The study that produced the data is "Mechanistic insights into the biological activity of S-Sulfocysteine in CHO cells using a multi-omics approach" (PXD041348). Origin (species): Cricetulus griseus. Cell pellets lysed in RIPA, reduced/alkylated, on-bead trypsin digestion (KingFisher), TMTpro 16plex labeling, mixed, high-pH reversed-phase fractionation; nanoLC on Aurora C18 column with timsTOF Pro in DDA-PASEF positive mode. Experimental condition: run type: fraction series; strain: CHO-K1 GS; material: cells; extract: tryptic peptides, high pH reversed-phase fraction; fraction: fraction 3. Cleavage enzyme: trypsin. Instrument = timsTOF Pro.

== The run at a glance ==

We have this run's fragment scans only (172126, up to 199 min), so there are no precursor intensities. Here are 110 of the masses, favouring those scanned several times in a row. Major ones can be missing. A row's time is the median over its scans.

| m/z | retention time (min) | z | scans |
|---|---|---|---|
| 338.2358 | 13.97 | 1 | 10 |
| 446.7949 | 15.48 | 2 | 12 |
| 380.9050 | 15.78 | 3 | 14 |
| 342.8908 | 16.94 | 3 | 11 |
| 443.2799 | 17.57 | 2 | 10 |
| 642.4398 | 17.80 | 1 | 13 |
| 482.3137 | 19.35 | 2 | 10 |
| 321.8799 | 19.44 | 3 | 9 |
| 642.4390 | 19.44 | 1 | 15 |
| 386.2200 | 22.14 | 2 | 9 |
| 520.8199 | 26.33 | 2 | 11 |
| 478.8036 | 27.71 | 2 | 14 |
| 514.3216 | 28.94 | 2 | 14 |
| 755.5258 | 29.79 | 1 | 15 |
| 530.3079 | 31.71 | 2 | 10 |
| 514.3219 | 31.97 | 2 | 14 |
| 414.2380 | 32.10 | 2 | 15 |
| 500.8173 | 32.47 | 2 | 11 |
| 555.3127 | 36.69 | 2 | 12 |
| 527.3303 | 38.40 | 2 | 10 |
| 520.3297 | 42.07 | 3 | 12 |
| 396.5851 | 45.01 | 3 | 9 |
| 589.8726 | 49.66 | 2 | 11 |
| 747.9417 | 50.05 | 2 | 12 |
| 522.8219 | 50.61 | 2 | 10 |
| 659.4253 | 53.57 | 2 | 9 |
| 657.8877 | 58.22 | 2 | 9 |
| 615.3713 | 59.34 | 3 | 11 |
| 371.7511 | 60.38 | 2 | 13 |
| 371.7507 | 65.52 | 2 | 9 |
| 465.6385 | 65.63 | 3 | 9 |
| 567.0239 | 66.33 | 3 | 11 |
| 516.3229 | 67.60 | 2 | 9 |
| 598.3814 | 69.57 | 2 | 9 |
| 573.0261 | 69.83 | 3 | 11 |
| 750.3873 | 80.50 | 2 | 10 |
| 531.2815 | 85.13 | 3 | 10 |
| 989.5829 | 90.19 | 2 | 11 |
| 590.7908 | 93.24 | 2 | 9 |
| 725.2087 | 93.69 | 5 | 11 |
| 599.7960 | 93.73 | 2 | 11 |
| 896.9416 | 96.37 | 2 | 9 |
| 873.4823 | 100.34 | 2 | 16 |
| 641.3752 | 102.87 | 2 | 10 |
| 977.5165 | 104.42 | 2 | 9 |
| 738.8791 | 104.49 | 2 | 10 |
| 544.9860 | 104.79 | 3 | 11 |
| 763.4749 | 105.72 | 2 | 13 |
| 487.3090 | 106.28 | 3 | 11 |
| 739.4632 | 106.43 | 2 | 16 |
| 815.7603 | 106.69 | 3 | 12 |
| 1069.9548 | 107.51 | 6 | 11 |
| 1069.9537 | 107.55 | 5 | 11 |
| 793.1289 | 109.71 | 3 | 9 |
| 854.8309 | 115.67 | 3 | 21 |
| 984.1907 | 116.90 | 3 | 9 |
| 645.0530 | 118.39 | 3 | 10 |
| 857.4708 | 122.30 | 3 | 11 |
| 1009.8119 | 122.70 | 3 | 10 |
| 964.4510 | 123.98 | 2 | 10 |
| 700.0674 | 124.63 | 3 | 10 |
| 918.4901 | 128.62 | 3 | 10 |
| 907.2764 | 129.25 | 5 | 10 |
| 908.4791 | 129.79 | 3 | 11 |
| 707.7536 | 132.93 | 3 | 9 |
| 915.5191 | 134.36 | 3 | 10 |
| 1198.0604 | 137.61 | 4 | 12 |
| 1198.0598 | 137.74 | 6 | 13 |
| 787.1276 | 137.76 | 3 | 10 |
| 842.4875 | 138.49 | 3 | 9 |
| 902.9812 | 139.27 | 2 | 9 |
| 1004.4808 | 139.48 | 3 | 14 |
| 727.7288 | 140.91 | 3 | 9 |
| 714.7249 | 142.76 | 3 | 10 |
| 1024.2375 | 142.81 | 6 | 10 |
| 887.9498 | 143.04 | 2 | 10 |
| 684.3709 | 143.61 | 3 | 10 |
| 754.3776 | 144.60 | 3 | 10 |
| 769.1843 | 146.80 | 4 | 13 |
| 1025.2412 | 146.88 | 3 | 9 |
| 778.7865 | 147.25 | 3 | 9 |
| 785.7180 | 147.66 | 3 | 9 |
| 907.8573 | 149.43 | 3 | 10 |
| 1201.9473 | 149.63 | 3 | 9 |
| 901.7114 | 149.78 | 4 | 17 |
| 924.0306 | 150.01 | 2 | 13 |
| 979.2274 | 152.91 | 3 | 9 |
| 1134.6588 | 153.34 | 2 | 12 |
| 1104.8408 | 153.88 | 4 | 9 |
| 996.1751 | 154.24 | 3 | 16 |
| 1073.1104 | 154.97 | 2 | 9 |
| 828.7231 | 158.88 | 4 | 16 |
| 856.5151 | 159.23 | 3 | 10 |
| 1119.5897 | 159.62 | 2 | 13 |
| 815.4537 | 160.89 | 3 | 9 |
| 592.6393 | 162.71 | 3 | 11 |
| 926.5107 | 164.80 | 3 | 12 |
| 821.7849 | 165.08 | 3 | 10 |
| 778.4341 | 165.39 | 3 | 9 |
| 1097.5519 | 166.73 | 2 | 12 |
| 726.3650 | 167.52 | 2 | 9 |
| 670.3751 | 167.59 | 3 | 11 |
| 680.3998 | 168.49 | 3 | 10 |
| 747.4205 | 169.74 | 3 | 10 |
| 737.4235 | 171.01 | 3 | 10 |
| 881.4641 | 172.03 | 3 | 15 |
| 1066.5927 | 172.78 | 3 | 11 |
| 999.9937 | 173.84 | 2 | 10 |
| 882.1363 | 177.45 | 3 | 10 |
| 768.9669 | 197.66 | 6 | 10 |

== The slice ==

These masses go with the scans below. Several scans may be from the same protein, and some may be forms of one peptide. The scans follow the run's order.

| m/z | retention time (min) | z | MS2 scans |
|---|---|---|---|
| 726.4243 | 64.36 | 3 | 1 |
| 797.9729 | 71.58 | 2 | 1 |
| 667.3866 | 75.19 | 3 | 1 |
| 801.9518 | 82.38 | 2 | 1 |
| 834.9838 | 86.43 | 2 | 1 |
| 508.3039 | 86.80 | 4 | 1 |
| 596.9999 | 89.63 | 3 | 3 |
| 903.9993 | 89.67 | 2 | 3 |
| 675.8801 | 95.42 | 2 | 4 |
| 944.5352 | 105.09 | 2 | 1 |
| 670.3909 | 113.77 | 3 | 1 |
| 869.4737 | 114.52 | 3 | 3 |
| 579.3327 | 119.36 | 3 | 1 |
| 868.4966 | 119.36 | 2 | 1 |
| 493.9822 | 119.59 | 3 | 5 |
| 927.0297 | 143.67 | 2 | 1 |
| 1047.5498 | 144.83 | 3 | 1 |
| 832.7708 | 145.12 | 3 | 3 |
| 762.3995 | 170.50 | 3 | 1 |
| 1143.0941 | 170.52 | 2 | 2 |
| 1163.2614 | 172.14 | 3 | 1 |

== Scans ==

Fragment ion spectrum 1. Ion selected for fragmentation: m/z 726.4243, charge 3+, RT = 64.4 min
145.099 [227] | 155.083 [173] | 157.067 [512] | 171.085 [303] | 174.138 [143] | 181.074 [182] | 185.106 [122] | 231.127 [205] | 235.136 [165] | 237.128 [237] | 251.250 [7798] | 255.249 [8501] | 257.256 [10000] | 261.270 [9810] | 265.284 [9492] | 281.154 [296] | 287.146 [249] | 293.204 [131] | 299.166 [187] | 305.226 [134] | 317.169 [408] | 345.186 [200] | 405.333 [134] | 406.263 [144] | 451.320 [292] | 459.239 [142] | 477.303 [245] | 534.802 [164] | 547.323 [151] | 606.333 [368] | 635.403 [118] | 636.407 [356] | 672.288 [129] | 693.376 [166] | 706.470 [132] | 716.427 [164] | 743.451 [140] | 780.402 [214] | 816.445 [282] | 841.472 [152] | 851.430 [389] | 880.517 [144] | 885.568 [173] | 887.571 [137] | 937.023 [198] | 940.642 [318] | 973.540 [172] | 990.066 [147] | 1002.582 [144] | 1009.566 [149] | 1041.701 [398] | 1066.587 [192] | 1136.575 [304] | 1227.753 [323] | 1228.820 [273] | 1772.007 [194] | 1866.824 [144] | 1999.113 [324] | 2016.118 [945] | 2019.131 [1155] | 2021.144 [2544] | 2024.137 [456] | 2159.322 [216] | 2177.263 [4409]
Assignment: [+304.2071]-TAESSAVADTGK[+304.2071]K[+304.2071] (0.90)
Fragment matches: {"b1": 406.263, "y1": 451.320, "b2": 477.303, "b3": 606.333, "b4": 693.376, "b5": 780.402, "b6": 851.430, "y3": 940.642, "y4": 1041.701, "b9": 1136.575, "y6": 1227.753, "y12": 1772.007, "prec": 2177.263}

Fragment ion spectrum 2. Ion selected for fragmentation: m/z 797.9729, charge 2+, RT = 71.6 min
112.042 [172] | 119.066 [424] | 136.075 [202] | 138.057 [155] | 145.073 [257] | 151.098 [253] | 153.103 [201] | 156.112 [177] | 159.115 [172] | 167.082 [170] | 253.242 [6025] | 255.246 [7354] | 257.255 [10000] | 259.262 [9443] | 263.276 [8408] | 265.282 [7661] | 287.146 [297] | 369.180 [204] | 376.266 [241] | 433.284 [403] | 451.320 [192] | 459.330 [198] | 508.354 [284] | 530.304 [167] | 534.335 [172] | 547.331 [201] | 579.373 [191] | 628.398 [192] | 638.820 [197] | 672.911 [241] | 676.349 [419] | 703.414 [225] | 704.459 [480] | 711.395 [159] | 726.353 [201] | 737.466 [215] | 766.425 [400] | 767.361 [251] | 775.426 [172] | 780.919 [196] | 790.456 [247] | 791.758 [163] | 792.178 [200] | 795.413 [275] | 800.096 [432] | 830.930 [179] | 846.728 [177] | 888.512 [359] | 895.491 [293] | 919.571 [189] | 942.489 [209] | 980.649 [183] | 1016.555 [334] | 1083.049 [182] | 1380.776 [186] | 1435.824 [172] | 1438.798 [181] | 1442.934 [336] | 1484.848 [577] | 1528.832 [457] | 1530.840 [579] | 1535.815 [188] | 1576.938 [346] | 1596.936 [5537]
Assignment: [+304.2071]-QNEVLQGAK[+304.2071] (0.35)
Fragment matches: {"y1": 451.320, "y3": 579.373, "b3": 676.349, "b4": 775.426, "b5": 888.512, "y6": 919.571, "b6": 1016.555}

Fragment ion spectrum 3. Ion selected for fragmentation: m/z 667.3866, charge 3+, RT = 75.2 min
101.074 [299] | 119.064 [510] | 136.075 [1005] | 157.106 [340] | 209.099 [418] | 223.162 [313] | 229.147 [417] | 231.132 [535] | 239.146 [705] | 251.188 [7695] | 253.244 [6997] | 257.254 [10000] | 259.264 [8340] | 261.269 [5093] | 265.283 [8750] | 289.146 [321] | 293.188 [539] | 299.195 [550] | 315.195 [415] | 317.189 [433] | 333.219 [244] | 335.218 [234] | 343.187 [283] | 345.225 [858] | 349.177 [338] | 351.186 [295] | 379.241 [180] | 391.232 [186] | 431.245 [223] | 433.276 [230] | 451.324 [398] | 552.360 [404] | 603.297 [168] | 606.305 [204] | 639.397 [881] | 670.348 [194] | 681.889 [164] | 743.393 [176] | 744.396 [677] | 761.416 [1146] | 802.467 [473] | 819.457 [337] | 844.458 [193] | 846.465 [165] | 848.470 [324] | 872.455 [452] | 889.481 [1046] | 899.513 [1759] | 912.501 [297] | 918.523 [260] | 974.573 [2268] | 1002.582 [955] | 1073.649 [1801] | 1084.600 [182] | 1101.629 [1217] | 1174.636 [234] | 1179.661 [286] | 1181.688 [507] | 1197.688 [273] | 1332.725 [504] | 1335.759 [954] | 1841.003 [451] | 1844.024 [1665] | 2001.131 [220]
Assignment: [+304.2071]-QRGDQLVPYSTK[+304.2071] (0.90)
Fragment matches: {"Imm-Y": 136.075, "b1": 433.276, "y1": 451.324, "y2": 552.360, "y3": 639.397, "b4-NH3": 744.396, "b4": 761.416, "y4": 802.467, "b5-NH3": 872.455, "b5": 889.481, "y5": 899.513, "a6": 974.573, "b6": 1002.582, "b7-NH3": 1084.600, "b7": 1101.629}

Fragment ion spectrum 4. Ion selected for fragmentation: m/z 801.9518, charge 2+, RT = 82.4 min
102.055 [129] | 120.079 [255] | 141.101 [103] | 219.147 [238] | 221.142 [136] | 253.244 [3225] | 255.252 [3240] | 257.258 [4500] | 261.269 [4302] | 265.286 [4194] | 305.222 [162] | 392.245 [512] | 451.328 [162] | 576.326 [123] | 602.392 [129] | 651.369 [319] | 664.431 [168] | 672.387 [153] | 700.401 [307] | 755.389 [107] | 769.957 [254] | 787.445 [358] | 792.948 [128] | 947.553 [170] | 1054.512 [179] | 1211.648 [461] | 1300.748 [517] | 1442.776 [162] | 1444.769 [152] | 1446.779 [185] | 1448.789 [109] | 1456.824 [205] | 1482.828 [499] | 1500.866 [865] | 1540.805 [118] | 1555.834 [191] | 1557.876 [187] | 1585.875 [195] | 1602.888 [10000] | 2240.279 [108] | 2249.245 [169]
Assignment: [+304.2071]-SPSSFENVK[+304.2071] (0.25)
Fragment matches: {"Imm-E": 102.055, "Imm-F": 120.079, "b1": 392.245, "y1": 451.328, "b3": 576.326, "y3": 664.431, "prec-H2O(2+)": 792.948, "y8": 1211.648, "prec": 1602.888}

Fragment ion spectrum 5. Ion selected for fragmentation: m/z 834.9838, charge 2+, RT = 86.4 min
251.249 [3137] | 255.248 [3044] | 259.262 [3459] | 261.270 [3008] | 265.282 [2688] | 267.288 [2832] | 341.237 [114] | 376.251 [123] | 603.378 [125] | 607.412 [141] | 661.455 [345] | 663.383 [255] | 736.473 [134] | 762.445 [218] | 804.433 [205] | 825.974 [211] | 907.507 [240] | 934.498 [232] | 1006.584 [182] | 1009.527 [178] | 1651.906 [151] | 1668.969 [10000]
Assignment: [+304.2071]-C[+57.0215]VVVGDGAVGK[+304.2071] (0.90)
Fragment matches: {"y3": 607.412, "b3": 663.383, "b4": 762.445, "prec-H2O(2+)": 825.974, "y7": 907.507, "b6": 934.498, "y8": 1006.584, "prec": 1668.969}

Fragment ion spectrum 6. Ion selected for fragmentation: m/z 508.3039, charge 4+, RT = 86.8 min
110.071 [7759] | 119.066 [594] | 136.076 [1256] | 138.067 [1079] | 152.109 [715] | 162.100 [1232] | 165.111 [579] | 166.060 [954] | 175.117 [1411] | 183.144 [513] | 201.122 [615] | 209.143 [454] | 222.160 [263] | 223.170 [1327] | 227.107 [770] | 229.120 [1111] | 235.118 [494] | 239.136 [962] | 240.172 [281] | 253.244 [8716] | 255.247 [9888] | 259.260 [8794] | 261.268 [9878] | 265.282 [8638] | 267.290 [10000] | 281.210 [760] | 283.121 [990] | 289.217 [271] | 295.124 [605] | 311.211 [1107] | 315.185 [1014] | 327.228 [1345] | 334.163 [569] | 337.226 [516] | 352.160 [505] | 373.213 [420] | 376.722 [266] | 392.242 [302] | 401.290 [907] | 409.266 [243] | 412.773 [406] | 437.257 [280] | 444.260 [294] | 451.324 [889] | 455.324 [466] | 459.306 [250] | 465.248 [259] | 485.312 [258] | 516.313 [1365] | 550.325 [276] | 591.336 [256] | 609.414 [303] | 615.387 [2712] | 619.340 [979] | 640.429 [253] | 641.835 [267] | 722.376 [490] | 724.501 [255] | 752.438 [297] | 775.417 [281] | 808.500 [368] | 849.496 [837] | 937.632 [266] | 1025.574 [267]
Assignment: [+304.2071]-SK[+304.2071]LEDPHVDIIR (0.95)
Fragment matches: {"Imm-H": 110.071, "y1": 175.117, "y6(2+)": 376.722, "b1": 392.242, "y3": 401.290, "b2(2+)": 412.773, "y4": 516.313, "y5": 615.387, "y6": 752.438, "y7": 849.496, "b3": 937.632}

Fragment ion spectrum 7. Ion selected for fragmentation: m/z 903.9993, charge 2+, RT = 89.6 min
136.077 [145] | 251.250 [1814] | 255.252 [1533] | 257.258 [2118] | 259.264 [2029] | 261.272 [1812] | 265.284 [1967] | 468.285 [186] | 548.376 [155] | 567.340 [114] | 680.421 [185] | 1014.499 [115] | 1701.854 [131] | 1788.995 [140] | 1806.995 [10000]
Assignment: [+304.2071]-YVEC[+57.0215]SALTQK[+304.2071] (0.90)
Fragment matches: {"Imm-Y": 136.077, "b1": 468.285, "b2": 567.340, "y3": 680.421, "b6": 1014.499, "prec": 1806.995}

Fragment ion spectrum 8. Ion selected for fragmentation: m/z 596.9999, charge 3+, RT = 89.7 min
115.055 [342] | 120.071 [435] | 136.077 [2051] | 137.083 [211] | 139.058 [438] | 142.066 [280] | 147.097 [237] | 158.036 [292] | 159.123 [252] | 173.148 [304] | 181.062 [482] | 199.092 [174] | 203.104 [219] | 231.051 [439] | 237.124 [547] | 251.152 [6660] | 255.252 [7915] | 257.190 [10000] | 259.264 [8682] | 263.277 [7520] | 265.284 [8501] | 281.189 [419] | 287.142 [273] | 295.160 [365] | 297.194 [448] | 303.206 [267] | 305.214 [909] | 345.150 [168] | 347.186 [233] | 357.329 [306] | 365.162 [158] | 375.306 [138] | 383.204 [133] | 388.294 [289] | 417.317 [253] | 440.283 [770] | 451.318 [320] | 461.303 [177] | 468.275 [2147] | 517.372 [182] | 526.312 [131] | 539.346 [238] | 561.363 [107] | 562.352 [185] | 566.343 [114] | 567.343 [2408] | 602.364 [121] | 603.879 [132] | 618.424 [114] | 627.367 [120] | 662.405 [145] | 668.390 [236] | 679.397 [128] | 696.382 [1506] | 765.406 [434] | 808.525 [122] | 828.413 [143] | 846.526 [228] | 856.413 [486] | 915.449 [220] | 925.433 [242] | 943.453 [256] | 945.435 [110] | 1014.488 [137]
Assignment: unknown

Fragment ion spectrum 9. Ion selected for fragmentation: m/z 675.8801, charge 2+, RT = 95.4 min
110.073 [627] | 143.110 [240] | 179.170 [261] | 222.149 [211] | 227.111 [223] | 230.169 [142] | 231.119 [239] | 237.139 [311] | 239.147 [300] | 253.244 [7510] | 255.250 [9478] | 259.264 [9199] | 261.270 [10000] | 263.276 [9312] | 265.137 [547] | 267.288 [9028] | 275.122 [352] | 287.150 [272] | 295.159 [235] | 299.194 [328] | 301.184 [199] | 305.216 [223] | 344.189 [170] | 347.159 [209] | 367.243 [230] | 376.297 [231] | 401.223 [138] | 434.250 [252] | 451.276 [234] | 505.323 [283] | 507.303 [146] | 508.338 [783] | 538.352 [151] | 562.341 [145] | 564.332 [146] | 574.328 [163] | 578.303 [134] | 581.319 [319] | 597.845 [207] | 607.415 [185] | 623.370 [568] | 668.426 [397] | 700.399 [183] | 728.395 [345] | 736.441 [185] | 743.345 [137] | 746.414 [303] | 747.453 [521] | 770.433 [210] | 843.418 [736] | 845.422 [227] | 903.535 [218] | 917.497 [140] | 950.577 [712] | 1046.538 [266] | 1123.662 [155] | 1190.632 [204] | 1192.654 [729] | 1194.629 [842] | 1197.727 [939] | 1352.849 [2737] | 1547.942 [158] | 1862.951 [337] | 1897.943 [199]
Assignment: no confident match

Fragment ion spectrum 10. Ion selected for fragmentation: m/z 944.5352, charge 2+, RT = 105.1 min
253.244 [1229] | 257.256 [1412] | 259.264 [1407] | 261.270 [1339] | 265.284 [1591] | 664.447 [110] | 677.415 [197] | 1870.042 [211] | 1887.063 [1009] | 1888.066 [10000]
Assignment: [+304.2071]-SVVSPSSFENVK[+304.2071] (0.60)
Fragment matches: {"b4": 677.415, "prec": 1888.066}

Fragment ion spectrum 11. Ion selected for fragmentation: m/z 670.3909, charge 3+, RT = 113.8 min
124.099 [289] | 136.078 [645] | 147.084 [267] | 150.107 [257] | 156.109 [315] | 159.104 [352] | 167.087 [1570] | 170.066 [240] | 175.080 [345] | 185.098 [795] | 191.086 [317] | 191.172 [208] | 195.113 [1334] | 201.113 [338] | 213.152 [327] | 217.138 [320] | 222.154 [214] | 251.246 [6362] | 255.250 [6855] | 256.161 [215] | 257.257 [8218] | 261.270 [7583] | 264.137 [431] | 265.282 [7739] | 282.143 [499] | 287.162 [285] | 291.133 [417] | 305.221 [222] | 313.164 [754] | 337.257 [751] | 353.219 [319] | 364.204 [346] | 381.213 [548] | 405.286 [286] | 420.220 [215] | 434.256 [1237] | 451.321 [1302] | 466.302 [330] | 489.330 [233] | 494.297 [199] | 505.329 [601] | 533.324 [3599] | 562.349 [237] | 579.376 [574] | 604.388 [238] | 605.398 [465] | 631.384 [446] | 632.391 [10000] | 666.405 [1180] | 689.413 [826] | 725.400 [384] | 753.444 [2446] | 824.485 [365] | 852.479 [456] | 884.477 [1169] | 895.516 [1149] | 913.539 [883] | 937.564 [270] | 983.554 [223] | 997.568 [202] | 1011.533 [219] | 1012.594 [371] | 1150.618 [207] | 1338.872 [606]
Assignment: [+304.2071]-EVVPPSVIMSSQK[+304.2071] (0.99)
Fragment matches: {"internal PPS": 282.143, "internal VPPS": 381.213, "b1": 434.256, "y1": 451.321, "internal PPSVI": 494.297, "a2": 505.329, "b2": 533.324, "y2-NH3": 562.349, "y2": 579.376, "a3": 604.388, "b3": 632.391, "y3": 666.405, "y4": 753.444, "y5": 884.477, "b6-H2O": 895.516, "b6": 913.539, "y6": 997.568, "b7": 1012.594}

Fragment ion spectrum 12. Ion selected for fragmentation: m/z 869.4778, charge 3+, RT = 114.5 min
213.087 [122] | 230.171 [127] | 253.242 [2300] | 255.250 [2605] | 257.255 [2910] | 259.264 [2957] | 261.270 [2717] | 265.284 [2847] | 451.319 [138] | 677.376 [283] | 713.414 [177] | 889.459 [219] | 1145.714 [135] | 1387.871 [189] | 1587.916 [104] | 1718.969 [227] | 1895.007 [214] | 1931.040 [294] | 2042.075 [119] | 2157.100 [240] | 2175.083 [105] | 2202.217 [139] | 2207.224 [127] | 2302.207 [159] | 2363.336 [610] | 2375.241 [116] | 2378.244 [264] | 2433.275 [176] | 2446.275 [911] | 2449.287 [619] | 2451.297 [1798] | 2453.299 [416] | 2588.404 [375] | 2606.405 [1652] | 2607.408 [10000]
Assignment: [+42.0106]-SDK[+304.2071]PNMAEIEK[+304.2071]FDK[+304.2071] (0.90)
Fragment matches: {"y1": 451.319, "b3": 677.376, "y3": 713.414, "y4": 1145.714, "y8": 1587.916, "y9": 1718.969}

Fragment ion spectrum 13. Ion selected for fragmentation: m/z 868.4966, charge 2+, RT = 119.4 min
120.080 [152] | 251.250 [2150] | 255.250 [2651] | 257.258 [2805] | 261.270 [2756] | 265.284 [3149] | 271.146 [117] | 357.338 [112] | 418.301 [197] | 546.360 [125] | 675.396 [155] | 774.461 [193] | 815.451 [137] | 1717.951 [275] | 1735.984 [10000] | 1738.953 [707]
Assignment: [+304.2071]-IQEVFSNYK[+304.2071] (0.90)
Fragment matches: {"Imm-F": 120.080, "b1": 418.301, "b2": 546.360, "b3": 675.396, "b4": 774.461, "y4": 815.451, "prec": 1735.984}

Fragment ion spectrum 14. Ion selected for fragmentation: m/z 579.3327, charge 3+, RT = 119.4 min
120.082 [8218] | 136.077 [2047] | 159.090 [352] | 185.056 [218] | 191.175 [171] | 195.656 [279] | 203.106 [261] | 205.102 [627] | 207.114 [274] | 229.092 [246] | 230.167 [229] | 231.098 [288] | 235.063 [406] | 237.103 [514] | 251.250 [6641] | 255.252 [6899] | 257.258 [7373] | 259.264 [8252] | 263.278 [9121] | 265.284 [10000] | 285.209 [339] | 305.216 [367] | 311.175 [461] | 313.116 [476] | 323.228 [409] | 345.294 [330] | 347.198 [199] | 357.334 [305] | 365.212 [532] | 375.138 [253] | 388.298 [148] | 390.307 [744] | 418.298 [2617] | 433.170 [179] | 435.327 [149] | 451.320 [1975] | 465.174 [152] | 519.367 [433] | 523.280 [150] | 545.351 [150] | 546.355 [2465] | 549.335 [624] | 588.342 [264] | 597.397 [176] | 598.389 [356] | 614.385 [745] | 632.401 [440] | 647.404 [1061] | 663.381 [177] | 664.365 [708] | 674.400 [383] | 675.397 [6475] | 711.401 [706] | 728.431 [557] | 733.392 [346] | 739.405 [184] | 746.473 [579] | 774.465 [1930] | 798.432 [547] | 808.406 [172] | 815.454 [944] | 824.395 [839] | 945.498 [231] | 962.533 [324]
The same neutral mass as scan 13, at another charge and at about the same time. Shared peaks include scan 13's b1, b2, b3, b4 and y4.
Assignment: [+304.2071]-IQEVFSNYK[+304.2071] (0.99)
Fragment matches: {"Imm-F": 120.082, "Imm-Y": 136.077, "tag ion": 305.216, "a1": 390.307, "b1": 418.298, "y1": 451.320, "b2": 546.355, "y2": 614.385, "a3": 647.404, "b3": 675.397, "y3-NH3": 711.401, "y3": 728.431, "a4": 746.473, "b4": 774.465, "y4-NH3": 798.432, "y4": 815.454, "y5-NH3": 945.498, "y5": 962.533}

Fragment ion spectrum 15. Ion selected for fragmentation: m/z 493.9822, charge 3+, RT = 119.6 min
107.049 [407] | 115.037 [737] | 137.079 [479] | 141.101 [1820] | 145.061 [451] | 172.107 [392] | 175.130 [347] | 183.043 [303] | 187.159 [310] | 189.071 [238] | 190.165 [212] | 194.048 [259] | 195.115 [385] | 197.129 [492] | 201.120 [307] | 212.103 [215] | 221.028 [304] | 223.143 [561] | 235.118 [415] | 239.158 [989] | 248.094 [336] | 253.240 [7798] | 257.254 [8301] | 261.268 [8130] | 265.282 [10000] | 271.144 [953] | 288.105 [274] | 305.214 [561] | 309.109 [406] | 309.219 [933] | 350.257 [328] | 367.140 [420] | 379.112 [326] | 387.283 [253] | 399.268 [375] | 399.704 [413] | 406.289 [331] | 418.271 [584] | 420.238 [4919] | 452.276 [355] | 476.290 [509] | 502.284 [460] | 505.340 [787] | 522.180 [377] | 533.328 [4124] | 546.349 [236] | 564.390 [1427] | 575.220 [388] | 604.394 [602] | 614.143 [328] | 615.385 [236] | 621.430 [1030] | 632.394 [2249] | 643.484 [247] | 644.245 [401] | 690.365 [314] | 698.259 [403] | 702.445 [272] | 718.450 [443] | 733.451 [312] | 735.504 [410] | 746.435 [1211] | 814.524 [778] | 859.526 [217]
Assignment: [+304.2071]-DLVNIGLK[+304.2071] (0.95)
Fragment matches: {"tag ion": 305.214, "b1": 420.238, "a2": 505.340, "b2": 533.328, "a3": 604.394, "y3": 621.430, "b3": 632.394, "b4": 746.435, "b5": 859.526}

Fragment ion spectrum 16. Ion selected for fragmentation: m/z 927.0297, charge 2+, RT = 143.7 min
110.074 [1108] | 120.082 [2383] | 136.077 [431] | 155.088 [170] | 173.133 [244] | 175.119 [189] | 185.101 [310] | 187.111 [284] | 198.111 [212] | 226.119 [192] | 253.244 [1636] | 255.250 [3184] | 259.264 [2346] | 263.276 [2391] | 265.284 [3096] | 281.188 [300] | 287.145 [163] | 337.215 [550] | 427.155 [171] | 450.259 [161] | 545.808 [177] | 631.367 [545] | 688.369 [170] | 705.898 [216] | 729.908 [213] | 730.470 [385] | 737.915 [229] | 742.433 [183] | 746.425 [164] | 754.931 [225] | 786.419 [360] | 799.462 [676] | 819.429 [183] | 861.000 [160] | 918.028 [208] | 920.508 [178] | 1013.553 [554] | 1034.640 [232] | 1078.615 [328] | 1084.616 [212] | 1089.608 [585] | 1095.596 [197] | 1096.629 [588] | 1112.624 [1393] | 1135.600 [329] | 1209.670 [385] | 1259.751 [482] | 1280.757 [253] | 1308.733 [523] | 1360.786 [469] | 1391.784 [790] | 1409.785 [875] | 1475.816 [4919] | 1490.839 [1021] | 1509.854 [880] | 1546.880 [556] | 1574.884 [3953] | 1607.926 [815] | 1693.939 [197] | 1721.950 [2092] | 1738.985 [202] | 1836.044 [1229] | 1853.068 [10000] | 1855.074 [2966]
Assignment: [+304.2071]-LRPLSYPQTDVFL (0.95)
Fragment matches: {"Imm-F": 120.082, "Imm-Y": 136.077, "b10-NH3(2+)": 729.908, "y7": 819.429, "prec-H2O(2+)": 918.028, "b6": 1034.640, "b8": 1259.751, "b9": 1360.786, "b10": 1475.816, "a11": 1546.880, "b11": 1574.884, "b12": 1721.950}

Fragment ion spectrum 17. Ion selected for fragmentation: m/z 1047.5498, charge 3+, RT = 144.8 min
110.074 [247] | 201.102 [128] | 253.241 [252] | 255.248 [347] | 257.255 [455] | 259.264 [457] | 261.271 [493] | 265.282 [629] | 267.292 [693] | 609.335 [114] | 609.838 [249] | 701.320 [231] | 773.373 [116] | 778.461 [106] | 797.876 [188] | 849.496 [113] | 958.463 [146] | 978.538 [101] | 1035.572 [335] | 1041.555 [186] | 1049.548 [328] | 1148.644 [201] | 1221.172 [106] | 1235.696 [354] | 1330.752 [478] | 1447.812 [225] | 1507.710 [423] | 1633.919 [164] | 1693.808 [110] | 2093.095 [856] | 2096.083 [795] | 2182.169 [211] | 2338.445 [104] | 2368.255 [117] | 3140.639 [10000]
Assignment: [+304.2071]-TATSLAEGLSLVVSPDSIHSVAPENEGR (0.90)
Fragment matches: {"y6": 701.320, "b5": 778.461, "y15(2+)": 797.876, "b6": 849.496, "y9": 958.463, "b7": 978.538, "b8": 1035.572, "prec-H2O(3+)": 1041.555, "b9": 1148.644, "b11-H2O": 1330.752, "b12": 1447.812, "y14": 1507.710, "b14": 1633.919, "y16": 1693.808, "prec": 3140.639}

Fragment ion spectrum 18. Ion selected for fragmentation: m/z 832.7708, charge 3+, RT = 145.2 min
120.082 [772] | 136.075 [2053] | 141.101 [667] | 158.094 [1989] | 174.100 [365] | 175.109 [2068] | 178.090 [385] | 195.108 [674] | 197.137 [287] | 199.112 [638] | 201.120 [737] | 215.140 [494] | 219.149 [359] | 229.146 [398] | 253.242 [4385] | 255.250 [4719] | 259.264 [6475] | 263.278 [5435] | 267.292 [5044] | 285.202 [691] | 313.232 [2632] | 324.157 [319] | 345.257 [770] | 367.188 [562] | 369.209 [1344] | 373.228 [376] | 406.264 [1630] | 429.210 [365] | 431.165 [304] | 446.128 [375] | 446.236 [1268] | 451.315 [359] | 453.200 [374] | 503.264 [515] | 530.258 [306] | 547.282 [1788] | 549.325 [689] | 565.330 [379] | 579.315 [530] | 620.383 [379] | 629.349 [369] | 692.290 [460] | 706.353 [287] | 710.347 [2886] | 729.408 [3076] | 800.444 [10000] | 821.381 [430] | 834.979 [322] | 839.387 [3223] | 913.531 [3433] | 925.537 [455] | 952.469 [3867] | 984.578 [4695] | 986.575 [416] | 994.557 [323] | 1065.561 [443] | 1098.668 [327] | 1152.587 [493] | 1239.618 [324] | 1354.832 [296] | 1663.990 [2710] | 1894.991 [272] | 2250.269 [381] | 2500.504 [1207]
Assignment: [+304.2071]-TPPEAIALC[+57.0215]SSLLEYTPSSR (0.99)
Fragment matches: {"Imm-Y": 136.075, "y1-NH3": 158.094, "internal PPE": 324.157, "b1": 406.264, "y4-NH3": 429.210, "y4": 446.236, "y5-NH3": 530.258, "y5": 547.282, "internal PPEAIA": 579.315, "y6": 710.347, "b4": 729.408, "b5": 800.444, "y7-H2O": 821.381, "y7": 839.387, "b6": 913.531, "y8": 952.469, "b7": 984.578, "y9": 1065.561, "y10": 1152.587, "y11": 1239.618}

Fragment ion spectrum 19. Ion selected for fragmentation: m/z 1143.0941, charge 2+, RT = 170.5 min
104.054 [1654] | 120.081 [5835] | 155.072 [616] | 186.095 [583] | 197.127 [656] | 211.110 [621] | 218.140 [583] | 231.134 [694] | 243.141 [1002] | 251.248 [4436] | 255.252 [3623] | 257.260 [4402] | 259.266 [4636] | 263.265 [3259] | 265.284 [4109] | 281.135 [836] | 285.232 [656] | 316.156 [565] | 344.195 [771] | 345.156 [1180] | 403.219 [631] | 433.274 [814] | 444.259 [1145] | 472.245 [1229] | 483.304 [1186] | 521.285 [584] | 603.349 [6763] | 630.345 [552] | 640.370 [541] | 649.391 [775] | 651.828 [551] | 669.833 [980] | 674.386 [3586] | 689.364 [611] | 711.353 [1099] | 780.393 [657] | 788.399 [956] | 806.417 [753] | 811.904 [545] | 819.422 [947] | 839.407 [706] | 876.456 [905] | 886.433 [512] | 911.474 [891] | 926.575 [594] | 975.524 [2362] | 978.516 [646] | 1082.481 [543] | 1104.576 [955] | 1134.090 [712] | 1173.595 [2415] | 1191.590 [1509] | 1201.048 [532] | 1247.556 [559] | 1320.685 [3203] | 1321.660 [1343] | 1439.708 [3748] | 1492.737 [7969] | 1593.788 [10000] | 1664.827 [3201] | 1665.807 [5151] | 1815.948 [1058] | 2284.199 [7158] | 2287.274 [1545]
Assignment: [+304.2071]-NPSAMAVESFTATAPFVQI (0.50)
Fragment matches: {"Imm-M": 104.054, "Imm-F": 120.081, "internal PFV": 344.195, "b3": 603.349, "b4": 674.386, "b5-NH3": 788.399, "b6": 876.456, "b7": 975.524, "b8": 1104.576, "prec-H2O(2+)": 1134.090, "b9-H2O": 1173.595, "b9": 1191.590, "b10-NH3": 1321.660, "b11": 1439.708, "b12-H2O": 1492.737, "b13-H2O": 1593.788, "b14-H2O": 1664.827, "b14-NH3": 1665.807}

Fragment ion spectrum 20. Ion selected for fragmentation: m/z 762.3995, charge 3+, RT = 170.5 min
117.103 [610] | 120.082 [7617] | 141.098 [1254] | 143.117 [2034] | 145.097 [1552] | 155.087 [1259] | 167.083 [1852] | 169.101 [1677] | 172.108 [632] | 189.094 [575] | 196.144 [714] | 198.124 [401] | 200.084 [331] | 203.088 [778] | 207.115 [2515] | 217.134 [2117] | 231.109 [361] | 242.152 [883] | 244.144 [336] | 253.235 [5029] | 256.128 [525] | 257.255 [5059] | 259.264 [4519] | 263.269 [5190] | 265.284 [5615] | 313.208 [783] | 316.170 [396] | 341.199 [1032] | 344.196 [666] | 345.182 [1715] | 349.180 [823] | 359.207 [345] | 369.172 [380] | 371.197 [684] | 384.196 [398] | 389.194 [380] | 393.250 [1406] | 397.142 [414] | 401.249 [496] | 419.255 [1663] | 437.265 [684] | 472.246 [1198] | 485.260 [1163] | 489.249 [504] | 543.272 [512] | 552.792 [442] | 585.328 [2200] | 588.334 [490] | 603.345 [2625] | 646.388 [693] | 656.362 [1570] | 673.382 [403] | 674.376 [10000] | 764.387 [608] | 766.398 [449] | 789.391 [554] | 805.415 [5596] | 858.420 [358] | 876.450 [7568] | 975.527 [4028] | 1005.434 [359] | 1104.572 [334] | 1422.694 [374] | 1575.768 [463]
Assignment: [+304.2071]-NPSAMAVESFTATAPFVQI (0.50) or [+304.2071]-NPSAMAVESFTAATPFVQI (0.10)
The peaks leave doubt about the order of one residue pair.
Fragment matches (first sequence): {"Imm-F": 120.082, "internal PSA": 256.128, "internal PFV": 344.196, "b1": 419.255, "b3-H2O": 585.328, "b3": 603.345, "b4-H2O": 656.362, "b4": 674.376, "b5": 805.415, "b6": 876.450, "b7": 975.527, "b8": 1104.572, "b11-NH3": 1422.694}

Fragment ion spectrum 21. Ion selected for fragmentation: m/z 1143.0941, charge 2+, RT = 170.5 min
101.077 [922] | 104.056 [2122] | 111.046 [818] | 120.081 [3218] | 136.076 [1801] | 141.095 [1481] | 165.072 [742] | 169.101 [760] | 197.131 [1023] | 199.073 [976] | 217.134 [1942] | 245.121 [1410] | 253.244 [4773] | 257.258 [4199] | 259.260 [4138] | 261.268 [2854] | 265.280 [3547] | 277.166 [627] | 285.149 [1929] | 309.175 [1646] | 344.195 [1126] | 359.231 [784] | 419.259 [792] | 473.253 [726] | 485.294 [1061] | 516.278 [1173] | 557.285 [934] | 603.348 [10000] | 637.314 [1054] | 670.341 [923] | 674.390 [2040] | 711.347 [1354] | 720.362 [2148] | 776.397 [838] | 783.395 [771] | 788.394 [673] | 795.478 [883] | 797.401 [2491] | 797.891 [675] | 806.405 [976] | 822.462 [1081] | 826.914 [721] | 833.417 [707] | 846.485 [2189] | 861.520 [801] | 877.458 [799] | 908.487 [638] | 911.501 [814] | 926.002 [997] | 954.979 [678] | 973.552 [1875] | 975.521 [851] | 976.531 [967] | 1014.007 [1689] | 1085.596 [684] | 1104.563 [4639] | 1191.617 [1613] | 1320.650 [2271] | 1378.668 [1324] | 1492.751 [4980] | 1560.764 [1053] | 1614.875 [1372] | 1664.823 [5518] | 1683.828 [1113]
Assignment: [+304.2071]-NPSAMAVESFTATAPFVQI (0.40)
Fragment matches: {"Imm-M": 104.056, "Imm-F": 120.081, "y3": 359.231, "b1": 419.259, "b3": 603.348, "b4": 674.390, "b5-NH3": 788.394, "y8": 846.485, "b7": 975.521, "b7+i": 976.531, "b8": 1104.563, "b9": 1191.617, "b10-H2O": 1320.650, "b12-H2O": 1492.751, "b14-H2O": 1664.823}

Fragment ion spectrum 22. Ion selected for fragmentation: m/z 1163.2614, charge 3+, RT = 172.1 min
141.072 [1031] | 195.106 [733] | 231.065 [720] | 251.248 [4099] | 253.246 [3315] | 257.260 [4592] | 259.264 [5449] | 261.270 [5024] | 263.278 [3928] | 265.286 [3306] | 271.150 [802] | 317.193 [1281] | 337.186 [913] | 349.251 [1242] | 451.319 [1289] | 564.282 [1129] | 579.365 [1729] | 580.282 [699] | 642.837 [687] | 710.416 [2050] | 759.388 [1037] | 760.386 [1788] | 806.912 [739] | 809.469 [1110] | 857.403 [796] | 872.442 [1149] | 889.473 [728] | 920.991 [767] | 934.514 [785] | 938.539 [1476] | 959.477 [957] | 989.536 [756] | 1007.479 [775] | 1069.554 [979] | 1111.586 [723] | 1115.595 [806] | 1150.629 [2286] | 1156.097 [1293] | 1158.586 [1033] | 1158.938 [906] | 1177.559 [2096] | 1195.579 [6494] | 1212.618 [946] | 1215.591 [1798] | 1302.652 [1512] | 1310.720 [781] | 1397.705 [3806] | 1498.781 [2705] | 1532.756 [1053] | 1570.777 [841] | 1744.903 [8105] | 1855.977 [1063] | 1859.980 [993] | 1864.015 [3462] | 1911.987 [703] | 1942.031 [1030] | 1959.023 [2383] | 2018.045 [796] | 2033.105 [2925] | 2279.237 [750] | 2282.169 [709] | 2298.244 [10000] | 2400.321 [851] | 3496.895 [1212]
Assignment: [+304.2071]-SAYC[+57.0215]ATSVASLTNIITPDLFEGTPEWIAR (0.60) or [+304.2071]-IGTGMERM[+15.9949]GAGTGFGLELGQTIERTGSGVER (0.10)
Another sequence also explains some of the peaks.
Fragment matches (first sequence): {"b5": 857.403, "y16-NH3(2+)": 920.991, "b9": 1215.591, "b10": 1302.652, "b11-H2O": 1397.705, "b12-H2O": 1498.781, "y15": 1744.903}

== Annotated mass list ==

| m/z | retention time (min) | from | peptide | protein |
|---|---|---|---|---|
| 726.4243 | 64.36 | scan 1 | [+304.2071]-TAESSAVADTGK[+304.2071]K[+304.2071] | Ndufa7 |
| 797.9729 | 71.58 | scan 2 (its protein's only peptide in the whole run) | [+304.2071]-QNEVLQGAK[+304.2071] (only a guess) | Atg2b, if the peptide is right (rests on one peptide) |
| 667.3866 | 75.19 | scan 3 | [+304.2071]-QRGDQLVPYSTK[+304.2071] | Tmem43 |
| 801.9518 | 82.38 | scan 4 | [+304.2071]-SPSSFENVK[+304.2071] (only a guess) | Cdc42, if the peptide is right |
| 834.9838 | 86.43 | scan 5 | [+304.2071]-C[+57.0215]VVVGDGAVGK[+304.2071] | Cdc42 |
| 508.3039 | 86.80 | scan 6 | [+304.2071]-SK[+304.2071]LEDPHVDIIR | Tmem43 |
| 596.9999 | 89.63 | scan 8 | no label | - |
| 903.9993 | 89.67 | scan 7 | [+304.2071]-YVEC[+57.0215]SALTQK[+304.2071] | Cdc42 |
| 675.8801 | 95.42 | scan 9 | no label | - |
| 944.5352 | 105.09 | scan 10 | [+304.2071]-SVVSPSSFENVK[+304.2071] (uncertain) | Cdc42, if the peptide is right |
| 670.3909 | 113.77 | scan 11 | [+304.2071]-EVVPPSVIMSSQK[+304.2071] | Ndufa7 |
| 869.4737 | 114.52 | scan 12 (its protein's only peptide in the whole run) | [+42.0106]-SDK[+304.2071]PNMAEIEK[+304.2071]FDK[+304.2071] | Thymosin beta (A0A9J7K297) (rests on one peptide) |
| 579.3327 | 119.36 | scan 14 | [+304.2071]-IQEVFSNYK[+304.2071] | Churc1 |
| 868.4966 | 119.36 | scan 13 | [+304.2071]-IQEVFSNYK[+304.2071] | Churc1 |
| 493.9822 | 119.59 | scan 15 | [+304.2071]-DLVNIGLK[+304.2071] | Tmem43 |
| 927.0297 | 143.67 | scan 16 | [+304.2071]-LRPLSYPQTDVFL | Cdc42 |
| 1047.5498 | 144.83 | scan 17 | [+304.2071]-TATSLAEGLSLVVSPDSIHSVAPENEGR | Tmem43 |
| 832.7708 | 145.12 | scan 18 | [+304.2071]-TPPEAIALC[+57.0215]SSLLEYTPSSR | Glycogen synthase kinase-3 alpha (G3I0M4) |
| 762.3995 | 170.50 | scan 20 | [+304.2071]-NPSAMAVESFTATAPFVQI (uncertain) | Tmem43, if the peptide is right |
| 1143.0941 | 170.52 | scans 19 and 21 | [+304.2071]-NPSAMAVESFTATAPFVQI (only a guess) | Tmem43, if the peptide is right |
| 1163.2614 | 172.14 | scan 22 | [+304.2071]-SAYC[+57.0215]ATSVASLTNIITPDLFEGTPEWIAR (uncertain) | Churc1, if the peptide is right |

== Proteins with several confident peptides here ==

- Scans 1 and 11: 2 peptides of NADH dehydrogenase [ubiquinone] 1 alpha subcomplex subunit 7 (Ndufa7, G3I5R3). These scans cover residues 62-74 and 81-93 of its 113 residues.
- Scans 3, 6, 15 and 17: 4 peptides of Transmembrane protein 43 (Tmem43, G3GS14). These scans cover residues 60-87, 209-220, 267-278 and 342-349 of its 400 residues. Scans 19, 20 and 21 may belong here too.
- Scans 5, 7 and 16: 3 peptides of Cell division control protein 42 homolog (Cdc42, G3HIM4). These scans cover residues 6-16, 67-79 and 154-163 of its 191 residues. Scans 4 and 10 may belong here too.